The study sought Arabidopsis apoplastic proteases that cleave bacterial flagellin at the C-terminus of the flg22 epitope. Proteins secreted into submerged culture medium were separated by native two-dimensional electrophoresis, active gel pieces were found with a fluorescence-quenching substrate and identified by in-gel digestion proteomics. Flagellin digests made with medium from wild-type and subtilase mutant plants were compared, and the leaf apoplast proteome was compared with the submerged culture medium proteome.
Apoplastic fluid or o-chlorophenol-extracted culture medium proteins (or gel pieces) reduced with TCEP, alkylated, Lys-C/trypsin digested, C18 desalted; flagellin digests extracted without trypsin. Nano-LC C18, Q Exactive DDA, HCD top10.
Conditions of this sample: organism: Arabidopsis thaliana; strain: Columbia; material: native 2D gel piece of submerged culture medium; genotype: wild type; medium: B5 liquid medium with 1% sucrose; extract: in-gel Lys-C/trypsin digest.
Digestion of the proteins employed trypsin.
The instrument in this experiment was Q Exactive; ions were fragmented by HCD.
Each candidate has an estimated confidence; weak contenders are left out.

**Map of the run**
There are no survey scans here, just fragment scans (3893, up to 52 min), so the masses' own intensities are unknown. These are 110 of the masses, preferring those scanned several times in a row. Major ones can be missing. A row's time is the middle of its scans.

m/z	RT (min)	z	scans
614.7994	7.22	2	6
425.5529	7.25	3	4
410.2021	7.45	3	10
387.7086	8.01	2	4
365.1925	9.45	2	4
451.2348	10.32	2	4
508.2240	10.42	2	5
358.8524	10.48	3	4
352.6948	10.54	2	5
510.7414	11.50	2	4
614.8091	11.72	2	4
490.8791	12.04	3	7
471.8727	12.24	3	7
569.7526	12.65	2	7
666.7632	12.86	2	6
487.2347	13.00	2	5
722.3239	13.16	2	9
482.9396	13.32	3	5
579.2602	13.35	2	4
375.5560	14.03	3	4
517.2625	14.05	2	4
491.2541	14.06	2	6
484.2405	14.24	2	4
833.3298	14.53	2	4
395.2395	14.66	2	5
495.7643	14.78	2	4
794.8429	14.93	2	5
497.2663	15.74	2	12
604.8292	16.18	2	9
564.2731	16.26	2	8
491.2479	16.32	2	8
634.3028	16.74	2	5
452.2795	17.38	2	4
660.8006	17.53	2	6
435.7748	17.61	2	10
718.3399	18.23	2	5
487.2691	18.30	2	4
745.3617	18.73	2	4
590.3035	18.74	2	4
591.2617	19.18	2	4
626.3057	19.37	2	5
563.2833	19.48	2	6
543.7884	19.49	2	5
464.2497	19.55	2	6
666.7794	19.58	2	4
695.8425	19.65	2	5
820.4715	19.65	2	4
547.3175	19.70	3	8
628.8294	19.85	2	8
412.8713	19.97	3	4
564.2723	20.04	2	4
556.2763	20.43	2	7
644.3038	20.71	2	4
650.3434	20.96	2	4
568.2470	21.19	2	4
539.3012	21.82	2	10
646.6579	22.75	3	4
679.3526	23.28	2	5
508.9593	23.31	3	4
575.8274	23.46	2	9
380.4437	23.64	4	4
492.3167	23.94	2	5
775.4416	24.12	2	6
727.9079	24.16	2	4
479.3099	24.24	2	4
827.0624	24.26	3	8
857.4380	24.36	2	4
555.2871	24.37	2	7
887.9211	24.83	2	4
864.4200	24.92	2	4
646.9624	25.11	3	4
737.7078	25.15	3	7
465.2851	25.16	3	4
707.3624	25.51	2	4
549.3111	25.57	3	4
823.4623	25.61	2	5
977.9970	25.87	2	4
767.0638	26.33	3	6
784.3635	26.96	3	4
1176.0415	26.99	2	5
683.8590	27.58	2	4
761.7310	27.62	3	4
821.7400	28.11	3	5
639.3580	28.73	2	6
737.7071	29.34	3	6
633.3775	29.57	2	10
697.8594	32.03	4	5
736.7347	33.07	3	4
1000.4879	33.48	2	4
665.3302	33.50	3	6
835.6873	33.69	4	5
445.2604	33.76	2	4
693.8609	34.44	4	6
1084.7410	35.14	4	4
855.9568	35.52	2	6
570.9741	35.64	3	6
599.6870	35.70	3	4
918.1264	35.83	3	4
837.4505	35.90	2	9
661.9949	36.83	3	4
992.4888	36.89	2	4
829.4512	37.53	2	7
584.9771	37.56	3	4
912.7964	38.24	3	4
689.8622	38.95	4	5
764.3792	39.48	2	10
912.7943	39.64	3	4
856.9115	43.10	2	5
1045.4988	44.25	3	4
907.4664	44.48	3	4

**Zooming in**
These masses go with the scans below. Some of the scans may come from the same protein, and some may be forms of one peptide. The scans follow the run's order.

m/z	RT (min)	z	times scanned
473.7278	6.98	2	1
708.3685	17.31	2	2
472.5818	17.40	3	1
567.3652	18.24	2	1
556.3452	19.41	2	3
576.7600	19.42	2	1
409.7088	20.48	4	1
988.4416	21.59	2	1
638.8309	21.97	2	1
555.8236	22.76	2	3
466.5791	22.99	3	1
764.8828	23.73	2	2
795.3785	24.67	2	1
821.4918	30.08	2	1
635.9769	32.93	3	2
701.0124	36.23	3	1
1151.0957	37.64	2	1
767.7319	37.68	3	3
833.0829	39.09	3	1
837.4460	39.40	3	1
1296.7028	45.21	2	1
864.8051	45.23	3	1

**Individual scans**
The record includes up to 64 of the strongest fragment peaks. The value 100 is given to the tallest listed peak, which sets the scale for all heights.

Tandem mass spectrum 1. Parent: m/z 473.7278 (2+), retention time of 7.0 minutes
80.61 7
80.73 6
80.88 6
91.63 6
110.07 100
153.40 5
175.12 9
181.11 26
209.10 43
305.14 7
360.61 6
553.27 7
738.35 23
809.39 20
Best match: HANAGSAYR (99%)
Source protein: Glucan endo-1,3-beta-glucosidase 8 (At1g64760, Q6NKW9, Arabidopsis thaliana)
Fragment annotation: 110.07 -> imm(H) | 175.12 -> y1 | 181.11 -> a2 | 209.10 -> b2 | 305.14 -> b7 2+ | 553.27 -> y5 | 738.35 -> y7 | 809.39 -> y8

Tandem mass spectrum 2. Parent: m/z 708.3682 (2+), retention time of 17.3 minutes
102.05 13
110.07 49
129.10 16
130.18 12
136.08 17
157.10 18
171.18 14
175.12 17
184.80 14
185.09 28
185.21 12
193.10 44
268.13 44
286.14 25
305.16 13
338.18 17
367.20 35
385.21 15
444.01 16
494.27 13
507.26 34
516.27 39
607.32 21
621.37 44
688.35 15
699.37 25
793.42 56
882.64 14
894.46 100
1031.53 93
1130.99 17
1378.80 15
Best match: SPTVHTGDSVIFR (99%)
Source protein: hypothetical protein (At1g21090, A0A7G2DWB4, Arabidopsis thaliana)
Fragment annotation: 110.07 -> imm(H) | 157.10 -> a2 | 175.12 -> y1 | 185.09 -> b2 | 268.13 -> b3-H2O | 286.14 -> b3 | 305.16 -> y2-NH3 | 338.18 -> int TVH | 367.20 -> b4-H2O | 385.21 -> b4 | 507.26 -> y9-H2O 2+ | 516.27 -> y9 2+ | 607.32 -> y11-H2O 2+ | 621.37 -> y5 | 699.37 -> precursor-H2O 2+ | 793.42 -> y7 | 894.46 -> y8 | 1031.53 -> y9

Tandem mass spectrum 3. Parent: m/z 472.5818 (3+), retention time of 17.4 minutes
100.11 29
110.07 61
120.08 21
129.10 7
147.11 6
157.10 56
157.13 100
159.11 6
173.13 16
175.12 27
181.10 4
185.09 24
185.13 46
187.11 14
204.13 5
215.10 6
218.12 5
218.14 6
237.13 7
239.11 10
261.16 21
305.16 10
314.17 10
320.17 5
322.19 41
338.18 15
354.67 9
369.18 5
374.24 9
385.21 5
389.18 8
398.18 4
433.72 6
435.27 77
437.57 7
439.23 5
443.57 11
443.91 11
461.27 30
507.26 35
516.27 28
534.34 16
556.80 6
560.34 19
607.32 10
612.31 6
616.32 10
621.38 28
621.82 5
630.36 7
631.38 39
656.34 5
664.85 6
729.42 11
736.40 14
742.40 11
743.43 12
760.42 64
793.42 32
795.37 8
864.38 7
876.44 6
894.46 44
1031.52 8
The same neutral mass as scan 2, at another charge and at about the same time. The peaks in common include scan 2's b2, b4, y1, y5, y7, y8, y9 and y9 2+.
Best match: SPTVHTGDSVIFR (99%)
Source protein: hypothetical protein (At1g21090, A0A7G2DWB4, Arabidopsis thaliana)
Fragment annotation: 110.07 -> imm(H) | 120.08 -> imm(F) | 157.10 -> a2 | 159.11 -> int SV-CO | 175.12 -> y1 | 185.09 -> b2 | 187.11 -> int SV | 218.14 -> y3 2+ | 237.13 -> int VH | 239.11 -> int HT | 305.16 -> y2-NH3 | 320.17 -> int TVH-H2O | 322.19 -> y2 | 338.18 -> int TVH | 385.21 -> b4 | 389.18 -> b8-H2O 2+ | 398.18 -> b8 2+ | 435.27 -> y3 | 439.23 -> y8-NH3 2+ | 443.57 -> y12 3+ | 443.91 -> y12 3+ isotope | 507.26 -> y9-H2O 2+ | 516.27 -> y9 2+ | 534.34 -> y4 | 556.80 -> y10-H2O 2+ | 607.32 -> y11-H2O 2+ | 612.31 -> b12-H2O 2+ | 616.32 -> y11 2+ | 621.38 -> y5 | 656.34 -> y12-NH3 2+ | 664.85 -> y12 2+ | 736.40 -> y6 | 793.42 -> y7 | 795.37 -> b8 | 864.38 -> b9-H2O | 876.44 -> y8-H2O | 894.46 -> y8 | 1031.52 -> y9

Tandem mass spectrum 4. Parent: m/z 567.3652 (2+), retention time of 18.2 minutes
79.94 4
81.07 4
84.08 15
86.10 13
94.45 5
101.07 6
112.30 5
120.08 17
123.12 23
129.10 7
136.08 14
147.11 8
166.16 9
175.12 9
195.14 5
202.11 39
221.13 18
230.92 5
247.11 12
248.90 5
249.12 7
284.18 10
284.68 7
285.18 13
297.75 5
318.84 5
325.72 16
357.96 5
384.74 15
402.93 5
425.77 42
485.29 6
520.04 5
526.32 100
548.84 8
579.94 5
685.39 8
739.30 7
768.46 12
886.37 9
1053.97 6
Best match: none found

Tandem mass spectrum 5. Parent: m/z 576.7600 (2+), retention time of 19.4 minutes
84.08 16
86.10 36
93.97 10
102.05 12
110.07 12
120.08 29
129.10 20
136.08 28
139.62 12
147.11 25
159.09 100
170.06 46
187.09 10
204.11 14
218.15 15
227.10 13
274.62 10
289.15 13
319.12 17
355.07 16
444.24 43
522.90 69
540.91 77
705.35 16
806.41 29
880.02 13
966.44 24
Best match: WC[+57.0215]TFNPEAK (99%)
Source protein: Glucan endo-1,3-beta-glucosidase 8 (At1g64760, Q6NKW9, Arabidopsis thaliana)
Fragment annotation: 84.08 -> imm(K-NH3) | 102.05 -> imm(E) | 120.08 -> imm(F) | 129.10 -> y1-H2O | 147.11 -> y1 | 159.09 -> imm(W) | 218.15 -> y2 | 227.10 -> int PE | 319.12 -> a2 | 444.24 -> y4 | 705.35 -> y6 | 806.41 -> y7 | 966.44 -> y8

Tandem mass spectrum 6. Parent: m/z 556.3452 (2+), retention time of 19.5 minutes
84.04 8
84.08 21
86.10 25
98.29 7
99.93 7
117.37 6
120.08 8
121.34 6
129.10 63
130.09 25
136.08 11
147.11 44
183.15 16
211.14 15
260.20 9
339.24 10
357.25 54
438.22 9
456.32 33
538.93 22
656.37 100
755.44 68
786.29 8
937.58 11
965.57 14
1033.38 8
Best match: unidentified

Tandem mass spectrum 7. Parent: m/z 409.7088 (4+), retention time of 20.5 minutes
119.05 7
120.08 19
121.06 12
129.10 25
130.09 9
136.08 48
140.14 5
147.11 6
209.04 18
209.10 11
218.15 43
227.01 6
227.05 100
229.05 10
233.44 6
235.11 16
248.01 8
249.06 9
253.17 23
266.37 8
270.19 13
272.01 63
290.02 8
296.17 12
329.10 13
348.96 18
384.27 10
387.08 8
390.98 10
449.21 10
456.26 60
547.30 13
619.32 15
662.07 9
Best match: LRADYDFAHTLDAK (90%)
Source protein: Protein disulfide isomerase-like 1-2 (PDIL1-2, Q9SRG3, Arabidopsis thaliana)
Fragment annotation: 120.08 -> imm(F) | 129.10 -> y1-H2O | 130.09 -> y1-NH3 | 136.08 -> imm(Y) | 147.11 -> y1 | 218.15 -> y2 | 253.17 -> b2-NH3 | 270.19 -> b2 | 456.26 -> b4 | 547.30 -> y5 | 619.32 -> b5

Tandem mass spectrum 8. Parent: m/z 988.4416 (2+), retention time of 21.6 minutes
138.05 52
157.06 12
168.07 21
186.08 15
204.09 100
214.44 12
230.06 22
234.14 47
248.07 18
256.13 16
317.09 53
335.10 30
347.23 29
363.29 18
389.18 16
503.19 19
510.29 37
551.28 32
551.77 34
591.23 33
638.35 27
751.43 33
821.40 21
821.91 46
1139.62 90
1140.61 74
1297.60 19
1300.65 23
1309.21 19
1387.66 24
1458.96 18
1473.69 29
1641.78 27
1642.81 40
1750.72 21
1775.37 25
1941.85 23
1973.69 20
Best match: C[+57.0215]SSPASSC[+57.0215]PYQIQYLSK (90%)
Source protein: Eukaryotic aspartyl protease family protein (At3g51330, Q84WU7, Arabidopsis thaliana)
Fragment annotation: 230.06 -> b2-H2O | 234.14 -> y2 | 248.07 -> b2 | 256.13 -> int SPA | 317.09 -> b3-H2O | 335.10 -> b3 | 347.23 -> y3 | 389.18 -> int PYQ | 503.19 -> b5 | 510.29 -> y4 | 638.35 -> y5 | 751.43 -> y6 | 821.40 -> y14 2+ | 1139.62 -> y9 | 1473.69 -> y12 | 1641.78 -> y14

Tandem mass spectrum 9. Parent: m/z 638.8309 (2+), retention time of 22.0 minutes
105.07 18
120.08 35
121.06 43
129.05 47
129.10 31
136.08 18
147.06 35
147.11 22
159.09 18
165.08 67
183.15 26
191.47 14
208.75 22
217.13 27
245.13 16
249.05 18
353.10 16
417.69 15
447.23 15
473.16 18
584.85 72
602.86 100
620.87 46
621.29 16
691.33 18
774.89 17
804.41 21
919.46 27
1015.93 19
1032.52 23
Best match: FPIDLSGQGQSK (90%)
Source protein: Glucan endo-1,3-beta-glucosidase 8 (At1g64760, Q6NKW9, Arabidopsis thaliana)
Fragment annotation: 120.08 -> imm(F) | 129.10 -> y1-H2O | 147.11 -> y1 | 217.13 -> a2 | 245.13 -> b2 | 691.33 -> y7 | 804.41 -> y8 | 919.46 -> y9 | 1032.52 -> y10

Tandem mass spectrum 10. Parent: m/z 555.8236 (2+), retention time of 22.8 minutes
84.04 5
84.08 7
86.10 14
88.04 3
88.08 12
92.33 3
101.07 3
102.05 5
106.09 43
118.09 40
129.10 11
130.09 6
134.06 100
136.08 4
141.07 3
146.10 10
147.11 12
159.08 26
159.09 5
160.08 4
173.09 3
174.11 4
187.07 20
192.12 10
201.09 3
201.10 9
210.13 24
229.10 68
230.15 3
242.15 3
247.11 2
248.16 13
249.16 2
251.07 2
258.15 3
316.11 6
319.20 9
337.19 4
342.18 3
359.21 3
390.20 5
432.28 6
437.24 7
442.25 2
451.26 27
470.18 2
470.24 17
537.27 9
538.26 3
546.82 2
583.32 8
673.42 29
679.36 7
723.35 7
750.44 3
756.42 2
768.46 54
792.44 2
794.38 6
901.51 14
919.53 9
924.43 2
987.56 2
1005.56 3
Best match: unknown

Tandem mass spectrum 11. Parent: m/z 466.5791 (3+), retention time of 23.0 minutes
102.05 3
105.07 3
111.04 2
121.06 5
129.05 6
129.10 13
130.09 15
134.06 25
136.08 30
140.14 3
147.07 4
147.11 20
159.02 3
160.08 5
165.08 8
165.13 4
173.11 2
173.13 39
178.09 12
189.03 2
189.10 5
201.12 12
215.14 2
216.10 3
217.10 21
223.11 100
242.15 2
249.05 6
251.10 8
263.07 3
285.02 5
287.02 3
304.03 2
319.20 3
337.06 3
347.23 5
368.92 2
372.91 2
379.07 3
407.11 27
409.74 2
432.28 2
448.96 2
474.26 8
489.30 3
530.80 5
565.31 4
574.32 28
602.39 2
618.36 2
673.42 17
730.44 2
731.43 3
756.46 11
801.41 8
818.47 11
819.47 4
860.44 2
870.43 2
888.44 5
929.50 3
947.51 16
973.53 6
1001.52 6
Best match: SYSLESIRDSIK (99%)
Source protein: Ribonuclease 1 (RNS1, P42813, Arabidopsis thaliana)
Fragment annotation: 102.05 -> imm(E) | 129.10 -> y1-H2O | 130.09 -> y1-NH3 | 136.08 -> imm(Y) | 147.11 -> y1 | 173.13 -> int SL-CO | 201.12 -> int SL | 223.11 -> a2 | 251.10 -> b2 | 347.23 -> y3 | 409.74 -> y7 2+ | 474.26 -> y8 2+ | 530.80 -> y9 2+ | 565.31 -> y10-H2O 2+ | 574.32 -> y10 2+ | 618.36 -> y5 | 731.43 -> y6 | 818.47 -> y7 | 929.50 -> y8-H2O | 947.51 -> y8

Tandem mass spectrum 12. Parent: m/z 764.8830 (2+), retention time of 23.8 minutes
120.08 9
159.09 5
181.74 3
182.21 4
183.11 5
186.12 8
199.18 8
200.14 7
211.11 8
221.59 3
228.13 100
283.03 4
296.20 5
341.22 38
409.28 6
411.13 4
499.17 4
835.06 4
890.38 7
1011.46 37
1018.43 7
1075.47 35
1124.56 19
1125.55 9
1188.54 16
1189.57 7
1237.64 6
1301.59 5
Best match: INIIGQNFM[+15.9949]SGYR (90%)
Source protein: Eukaryotic aspartyl protease family protein (At3g51330, Q84WU7, Arabidopsis thaliana)
Fragment annotation: 120.08 -> imm(F) | 200.14 -> a2 | 211.11 -> b2-NH3 | 228.13 -> b2 | 341.22 -> b3 | 890.38 -> y7 | 1011.46 -> y9-CH4SO | 1018.43 -> y8 | 1075.47 -> y9 | 1188.54 -> y10 | 1237.64 -> y11-CH4SO

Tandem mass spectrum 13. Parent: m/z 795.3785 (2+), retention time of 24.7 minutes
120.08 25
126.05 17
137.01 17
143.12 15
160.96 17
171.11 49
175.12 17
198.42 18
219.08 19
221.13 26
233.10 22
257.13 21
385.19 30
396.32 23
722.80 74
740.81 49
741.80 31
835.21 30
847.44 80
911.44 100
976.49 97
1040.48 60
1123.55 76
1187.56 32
Best match: VAMTFEGGSQM[+15.9949]FLR (90%)
Source protein: Eukaryotic aspartyl protease family protein (At3g51330, Q84WU7, Arabidopsis thaliana)
Fragment annotation: 120.08 -> imm(F) | 143.12 -> a2 | 171.11 -> b2 | 175.12 -> y1 | 385.19 -> b4-H2O | 847.44 -> y8-CH4SO | 911.44 -> y8 | 1040.48 -> y9 | 1123.55 -> y10-CH4SO | 1187.56 -> y10

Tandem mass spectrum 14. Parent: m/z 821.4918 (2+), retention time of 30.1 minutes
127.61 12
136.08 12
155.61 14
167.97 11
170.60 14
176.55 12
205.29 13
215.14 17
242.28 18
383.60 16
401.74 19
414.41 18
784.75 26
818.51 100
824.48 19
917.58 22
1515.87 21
Best match: FPGNPVLVPPPGILPK (60%)
Source protein: Acid beta-fructofuranosidase 4, vacuolar (BFRUCT4, Q39041, Arabidopsis thaliana), if the peptide is right
Fragment annotation: 818.51 -> y8 | 824.48 -> b8 | 917.58 -> y9

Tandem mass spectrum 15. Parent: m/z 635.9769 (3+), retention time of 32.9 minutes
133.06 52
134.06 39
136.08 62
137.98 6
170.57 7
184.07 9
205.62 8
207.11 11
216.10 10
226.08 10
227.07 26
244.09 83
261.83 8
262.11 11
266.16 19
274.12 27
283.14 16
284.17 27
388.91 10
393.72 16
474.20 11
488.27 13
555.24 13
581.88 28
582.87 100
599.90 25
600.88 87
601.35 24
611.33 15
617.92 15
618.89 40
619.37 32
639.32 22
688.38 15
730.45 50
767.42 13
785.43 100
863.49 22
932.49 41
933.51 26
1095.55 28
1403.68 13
Best match: DQIGSFYYFPSLGFHK (99%)
Source protein: hypothetical protein (AXX17_At1g70610, A0A178WJJ9, Arabidopsis thaliana)
Fragment annotation: 136.08 -> imm(Y) | 216.10 -> a2 | 226.08 -> b2-H2O | 227.07 -> b2-NH3 | 244.09 -> b2 | 266.16 -> y2-H2O | 284.17 -> y2 | 488.27 -> y4 | 601.35 -> y5 | 639.32 -> int PSLGFH | 688.38 -> y6 | 767.42 -> y7-H2O | 785.43 -> y7 | 932.49 -> y8 | 1095.55 -> y9

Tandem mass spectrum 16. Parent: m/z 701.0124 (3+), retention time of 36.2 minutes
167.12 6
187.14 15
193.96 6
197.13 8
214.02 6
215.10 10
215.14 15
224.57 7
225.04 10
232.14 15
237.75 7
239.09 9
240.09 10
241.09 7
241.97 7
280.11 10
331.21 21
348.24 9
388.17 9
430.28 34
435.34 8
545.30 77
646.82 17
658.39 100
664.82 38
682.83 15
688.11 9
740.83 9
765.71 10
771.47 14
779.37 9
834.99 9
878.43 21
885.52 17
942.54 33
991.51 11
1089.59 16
Best match: ITANSFSMC[+57.0215]FGNIIDVVGR (99%)
Source protein: Eukaryotic aspartyl protease family protein (At3g51330, Q84WU7, Arabidopsis thaliana)
Fragment annotation: 187.14 -> a2 | 197.13 -> b2-H2O | 215.10 -> int DV | 215.14 -> b2 | 232.14 -> y2 | 331.21 -> y3 | 430.28 -> y4 | 545.30 -> y5 | 658.39 -> y6 | 771.47 -> y7 | 885.52 -> y8 | 942.54 -> y9 | 1089.59 -> y10

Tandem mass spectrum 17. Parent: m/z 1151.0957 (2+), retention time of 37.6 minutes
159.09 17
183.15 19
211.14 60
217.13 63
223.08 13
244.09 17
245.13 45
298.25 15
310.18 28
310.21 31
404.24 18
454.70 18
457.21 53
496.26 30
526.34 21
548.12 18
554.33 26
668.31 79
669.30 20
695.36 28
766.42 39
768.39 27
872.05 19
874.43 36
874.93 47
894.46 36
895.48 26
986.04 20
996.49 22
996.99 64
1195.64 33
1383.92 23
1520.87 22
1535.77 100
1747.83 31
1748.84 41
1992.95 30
Best match: IPVPFPDPAGDTTVLIGDWYK (90%)
Source protein: hypothetical protein (AXX17_At1g70610, A0A178WJJ9, Arabidopsis thaliana)
Fragment annotation: 159.09 -> imm(W) | 183.15 -> a2 | 211.14 -> b2 | 217.13 -> int PF-CO | 244.09 -> int AGD | 245.13 -> int PF | 310.18 -> y2 | 310.21 -> b3 | 457.21 -> int PFPD | 496.26 -> y3 | 526.34 -> a5 | 554.33 -> b5 | 668.31 -> y5 | 766.42 -> b7 | 768.39 -> y14 2+ | 874.43 -> y16 2+ | 874.93 -> y16 2+ isotope | 996.49 -> y18 2+ | 1195.64 -> y10 | 1535.77 -> y14

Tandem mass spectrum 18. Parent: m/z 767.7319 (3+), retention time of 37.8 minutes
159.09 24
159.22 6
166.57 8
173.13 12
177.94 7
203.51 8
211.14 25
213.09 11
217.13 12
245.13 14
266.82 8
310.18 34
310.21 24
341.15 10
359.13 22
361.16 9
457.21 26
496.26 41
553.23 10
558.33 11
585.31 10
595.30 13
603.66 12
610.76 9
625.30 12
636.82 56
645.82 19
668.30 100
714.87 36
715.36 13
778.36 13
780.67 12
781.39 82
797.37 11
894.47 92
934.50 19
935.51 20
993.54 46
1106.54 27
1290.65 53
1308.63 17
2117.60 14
Same neutral mass as scan 17, at another charge and at about the same time. Shared peaks include that scan's b2, b3, y2, y3 and y5.
Best match: IPVPFPDPAGDTTVLIGDWYK (99%)
Source protein: hypothetical protein (AXX17_At1g70610, A0A178WJJ9, Arabidopsis thaliana)
Fragment annotation: 159.09 -> imm(W) | 211.14 -> b2 | 213.09 -> int PD | 217.13 -> int PF-CO | 245.13 -> int PF | 310.18 -> y2 | 310.21 -> b3 | 341.15 -> int DPAG | 359.13 -> int GDW | 457.21 -> int PFPD | 496.26 -> y3 | 553.23 -> int PDPAGD | 625.30 -> int PFPDPA | 668.30 -> y5 | 781.39 -> y6 | 894.47 -> y7 | 934.50 -> b9 | 935.51 -> b9 isotope | 993.54 -> y8 | 1106.54 -> b11 | 1308.63 -> b13

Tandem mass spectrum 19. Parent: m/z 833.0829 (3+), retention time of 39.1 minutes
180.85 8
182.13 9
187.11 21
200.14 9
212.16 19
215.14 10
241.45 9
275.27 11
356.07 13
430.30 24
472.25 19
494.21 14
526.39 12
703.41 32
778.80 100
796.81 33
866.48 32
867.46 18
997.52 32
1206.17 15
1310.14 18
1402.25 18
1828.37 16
Best match: NPLFIVWNEDNSAMYC[+57.0215]LGILK (90%)
Source protein: Eukaryotic aspartyl protease family protein (At3g51330, Q84WU7, Arabidopsis thaliana)
Fragment annotation: 430.30 -> y4 | 472.25 -> b4 | 494.21 -> int YC[+57.0215]LG | 703.41 -> y6 | 866.48 -> y7 | 997.52 -> y8

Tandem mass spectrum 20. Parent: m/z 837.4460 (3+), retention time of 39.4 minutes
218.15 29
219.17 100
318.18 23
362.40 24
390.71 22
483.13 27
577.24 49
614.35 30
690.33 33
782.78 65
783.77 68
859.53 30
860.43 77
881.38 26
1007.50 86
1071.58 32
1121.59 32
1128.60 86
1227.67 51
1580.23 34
Best match: GTPLRPTYIEVYLFGLLDEDAK (90%)
Source protein: Glucan endo-1,3-beta-glucosidase 8 (At1g64760, Q6NKW9, Arabidopsis thaliana)
Fragment annotation: 218.15 -> y2 | 318.18 -> int LFG | 577.24 -> y5 | 614.35 -> b11 2+ | 690.33 -> y6 | 860.43 -> y8 | 1007.50 -> y9 | 1128.60 -> b10 | 1227.67 -> b11

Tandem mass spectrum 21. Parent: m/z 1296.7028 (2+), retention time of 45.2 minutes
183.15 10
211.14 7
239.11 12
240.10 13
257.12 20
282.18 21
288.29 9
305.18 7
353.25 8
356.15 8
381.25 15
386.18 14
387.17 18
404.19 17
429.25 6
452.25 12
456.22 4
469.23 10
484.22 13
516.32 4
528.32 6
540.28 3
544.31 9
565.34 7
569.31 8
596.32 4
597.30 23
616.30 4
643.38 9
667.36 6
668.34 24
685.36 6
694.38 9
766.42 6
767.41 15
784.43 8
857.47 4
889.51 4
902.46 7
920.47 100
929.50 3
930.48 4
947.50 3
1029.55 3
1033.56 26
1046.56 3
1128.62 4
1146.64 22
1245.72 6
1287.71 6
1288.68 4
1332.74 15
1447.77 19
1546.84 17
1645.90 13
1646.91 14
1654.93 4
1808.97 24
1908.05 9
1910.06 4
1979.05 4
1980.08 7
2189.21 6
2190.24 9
Best match: QQFPLAVYVVDSVLLPEELFGTK (99%)
Source protein: Fasciclin-like arabinogalactan protein 6 (FLA6, Q9SIL7, Arabidopsis thaliana)
Fragment annotation: 183.15 -> int PL-CO | 211.14 -> int PL | 239.11 -> b2-H2O | 240.10 -> b2-NH3 | 257.12 -> b2 | 282.18 -> int PLA | 305.18 -> y3 | 356.15 -> int PEE | 381.25 -> int PLAV | 386.18 -> b3-H2O | 387.17 -> b3-NH3 | 404.19 -> b3 | 429.25 -> int FPLA | 452.25 -> y4 | 469.23 -> int LPEE | 484.22 -> b4-NH3 | 544.31 -> int PLAVY | 565.34 -> y5 | 596.32 -> b5-H2O | 597.30 -> b5-NH3 | 616.30 -> int PEELF | 643.38 -> int PLAVYV | 667.36 -> b6-H2O | 668.34 -> b6-NH3 | 685.36 -> b6 | 694.38 -> y6 | 766.42 -> b7-H2O | 767.41 -> b7-NH3 | 784.43 -> b7 | 902.46 -> y8-H2O | 920.47 -> y8 | 929.50 -> b8-H2O | 930.48 -> b8-NH3 | 947.50 -> b8 | 1033.56 -> y9 | 1046.56 -> b9 | 1146.64 -> y10 | 1245.72 -> y11 | 1332.74 -> y12 | 1447.77 -> y13 | 1546.84 -> y14 | 1645.90 -> y15 | 1646.91 -> y15 isotope | 1654.93 -> b15-H2O | 1808.97 -> y16 | 1908.05 -> y17 | 2189.21 -> y20

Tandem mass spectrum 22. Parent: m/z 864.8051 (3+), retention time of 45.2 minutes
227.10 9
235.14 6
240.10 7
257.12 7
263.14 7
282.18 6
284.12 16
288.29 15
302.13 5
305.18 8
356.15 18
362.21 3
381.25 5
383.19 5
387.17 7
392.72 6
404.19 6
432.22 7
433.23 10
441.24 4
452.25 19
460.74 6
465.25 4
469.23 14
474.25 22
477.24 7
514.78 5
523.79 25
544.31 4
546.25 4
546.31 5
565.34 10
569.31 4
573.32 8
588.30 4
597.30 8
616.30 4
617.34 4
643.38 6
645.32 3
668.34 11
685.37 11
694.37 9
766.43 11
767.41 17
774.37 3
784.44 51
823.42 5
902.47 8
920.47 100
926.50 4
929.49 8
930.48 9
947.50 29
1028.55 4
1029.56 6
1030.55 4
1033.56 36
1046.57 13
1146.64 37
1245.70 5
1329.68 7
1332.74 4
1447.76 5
The same neutral mass as scan 21, in a different charge state and at about the same time. Shared peaks include that scan's y5, y6, y8, y9, y10, y11, y12 and y13.
Best match: QQFPLAVYVVDSVLLPEELFGTK (99%)
Source protein: Fasciclin-like arabinogalactan protein 6 (FLA6, Q9SIL7, Arabidopsis thaliana)
Fragment annotation: 227.10 -> int PE | 235.14 -> int VY-CO | 240.10 -> b2-NH3 | 257.12 -> b2 | 263.14 -> int VY | 282.18 -> int PLA | 284.12 -> int VDS-H2O | 302.13 -> int VDS | 305.18 -> y3 | 356.15 -> int PEE | 362.21 -> int VYV | 381.25 -> int PLAV | 387.17 -> b3-NH3 | 404.19 -> b3 | 452.25 -> y4 | 460.74 -> y8 2+ | 469.23 -> int LPEE | 477.24 -> int YVVD | 544.31 -> int PLAVY | 565.34 -> y5 | 597.30 -> b5-NH3 | 643.38 -> int PLAVYV | 668.34 -> b6-NH3 | 685.37 -> b6 | 694.37 -> y6 | 766.43 -> b7-H2O | 767.41 -> b7-NH3 | 784.44 -> b7 | 823.42 -> y7 | 902.47 -> y8-H2O | 920.47 -> y8 | 929.49 -> b8-H2O | 930.48 -> b8-NH3 | 947.50 -> b8 | 1028.55 -> b9-H2O | 1033.56 -> y9 | 1046.57 -> b9 | 1146.64 -> y10 | 1245.70 -> y11 | 1329.68 -> b12-H2O | 1332.74 -> y12 | 1447.76 -> y13

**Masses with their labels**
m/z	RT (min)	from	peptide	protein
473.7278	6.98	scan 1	HANAGSAYR	At1g64760
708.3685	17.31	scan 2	SPTVHTGDSVIFR	hypothetical protein (A0A7G2DWB4)
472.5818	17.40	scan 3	SPTVHTGDSVIFR	hypothetical protein (A0A7G2DWB4)
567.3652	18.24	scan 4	unknown	-
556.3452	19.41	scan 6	unknown	-
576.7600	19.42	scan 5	WC[+57.0215]TFNPEAK	At1g64760
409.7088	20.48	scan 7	LRADYDFAHTLDAK	PDIL1-2
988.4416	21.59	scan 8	C[+57.0215]SSPASSC[+57.0215]PYQIQYLSK	Eukaryotic aspartyl protease family protein (Q84WU7)
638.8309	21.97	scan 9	FPIDLSGQGQSK	At1g64760
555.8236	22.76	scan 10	unknown	-
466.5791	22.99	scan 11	SYSLESIRDSIK	RNS1
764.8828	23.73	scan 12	INIIGQNFM[+15.9949]SGYR	Eukaryotic aspartyl protease family protein (Q84WU7)
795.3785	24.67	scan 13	VAMTFEGGSQM[+15.9949]FLR	Eukaryotic aspartyl protease family protein (Q84WU7)
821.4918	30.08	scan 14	FPGNPVLVPPPGILPK (uncertain)	BFRUCT4, if the peptide is right
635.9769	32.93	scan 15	DQIGSFYYFPSLGFHK	hypothetical protein (A0A178WJJ9)
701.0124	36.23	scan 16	ITANSFSMC[+57.0215]FGNIIDVVGR	Eukaryotic aspartyl protease family protein (Q84WU7)
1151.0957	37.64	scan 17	IPVPFPDPAGDTTVLIGDWYK	hypothetical protein (A0A178WJJ9)
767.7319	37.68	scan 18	IPVPFPDPAGDTTVLIGDWYK	hypothetical protein (A0A178WJJ9)
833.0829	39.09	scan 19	NPLFIVWNEDNSAMYC[+57.0215]LGILK	Eukaryotic aspartyl protease family protein (Q84WU7)
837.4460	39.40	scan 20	GTPLRPTYIEVYLFGLLDEDAK	At1g64760
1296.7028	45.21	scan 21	QQFPLAVYVVDSVLLPEELFGTK	FLA6
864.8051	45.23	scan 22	QQFPLAVYVVDSVLLPEELFGTK	FLA6

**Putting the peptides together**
- Scans 1, 5, 9 and 20: 4 peptides of Glucan endo-1,3-beta-glucosidase 8 (At1g64760, Q6NKW9, Arabidopsis thaliana). These scans cover residues 275-283, 297-318, 340-351 and 366-374 of its 481 residues.
- Scans 8, 12, 13, 16 and 19: 5 peptides of Eukaryotic aspartyl protease family protein (At3g51330, Q84WU7, Arabidopsis thaliana). These scans cover residues 178-194, 263-281, 384-418 and 424-436 of its 529 residues.
- Scans 15, 17 and 18: 2 peptides of hypothetical protein (AXX17_At1g70610, A0A178WJJ9, Arabidopsis thaliana). These scans cover residues 119-134 and 150-170 of its 541 residues.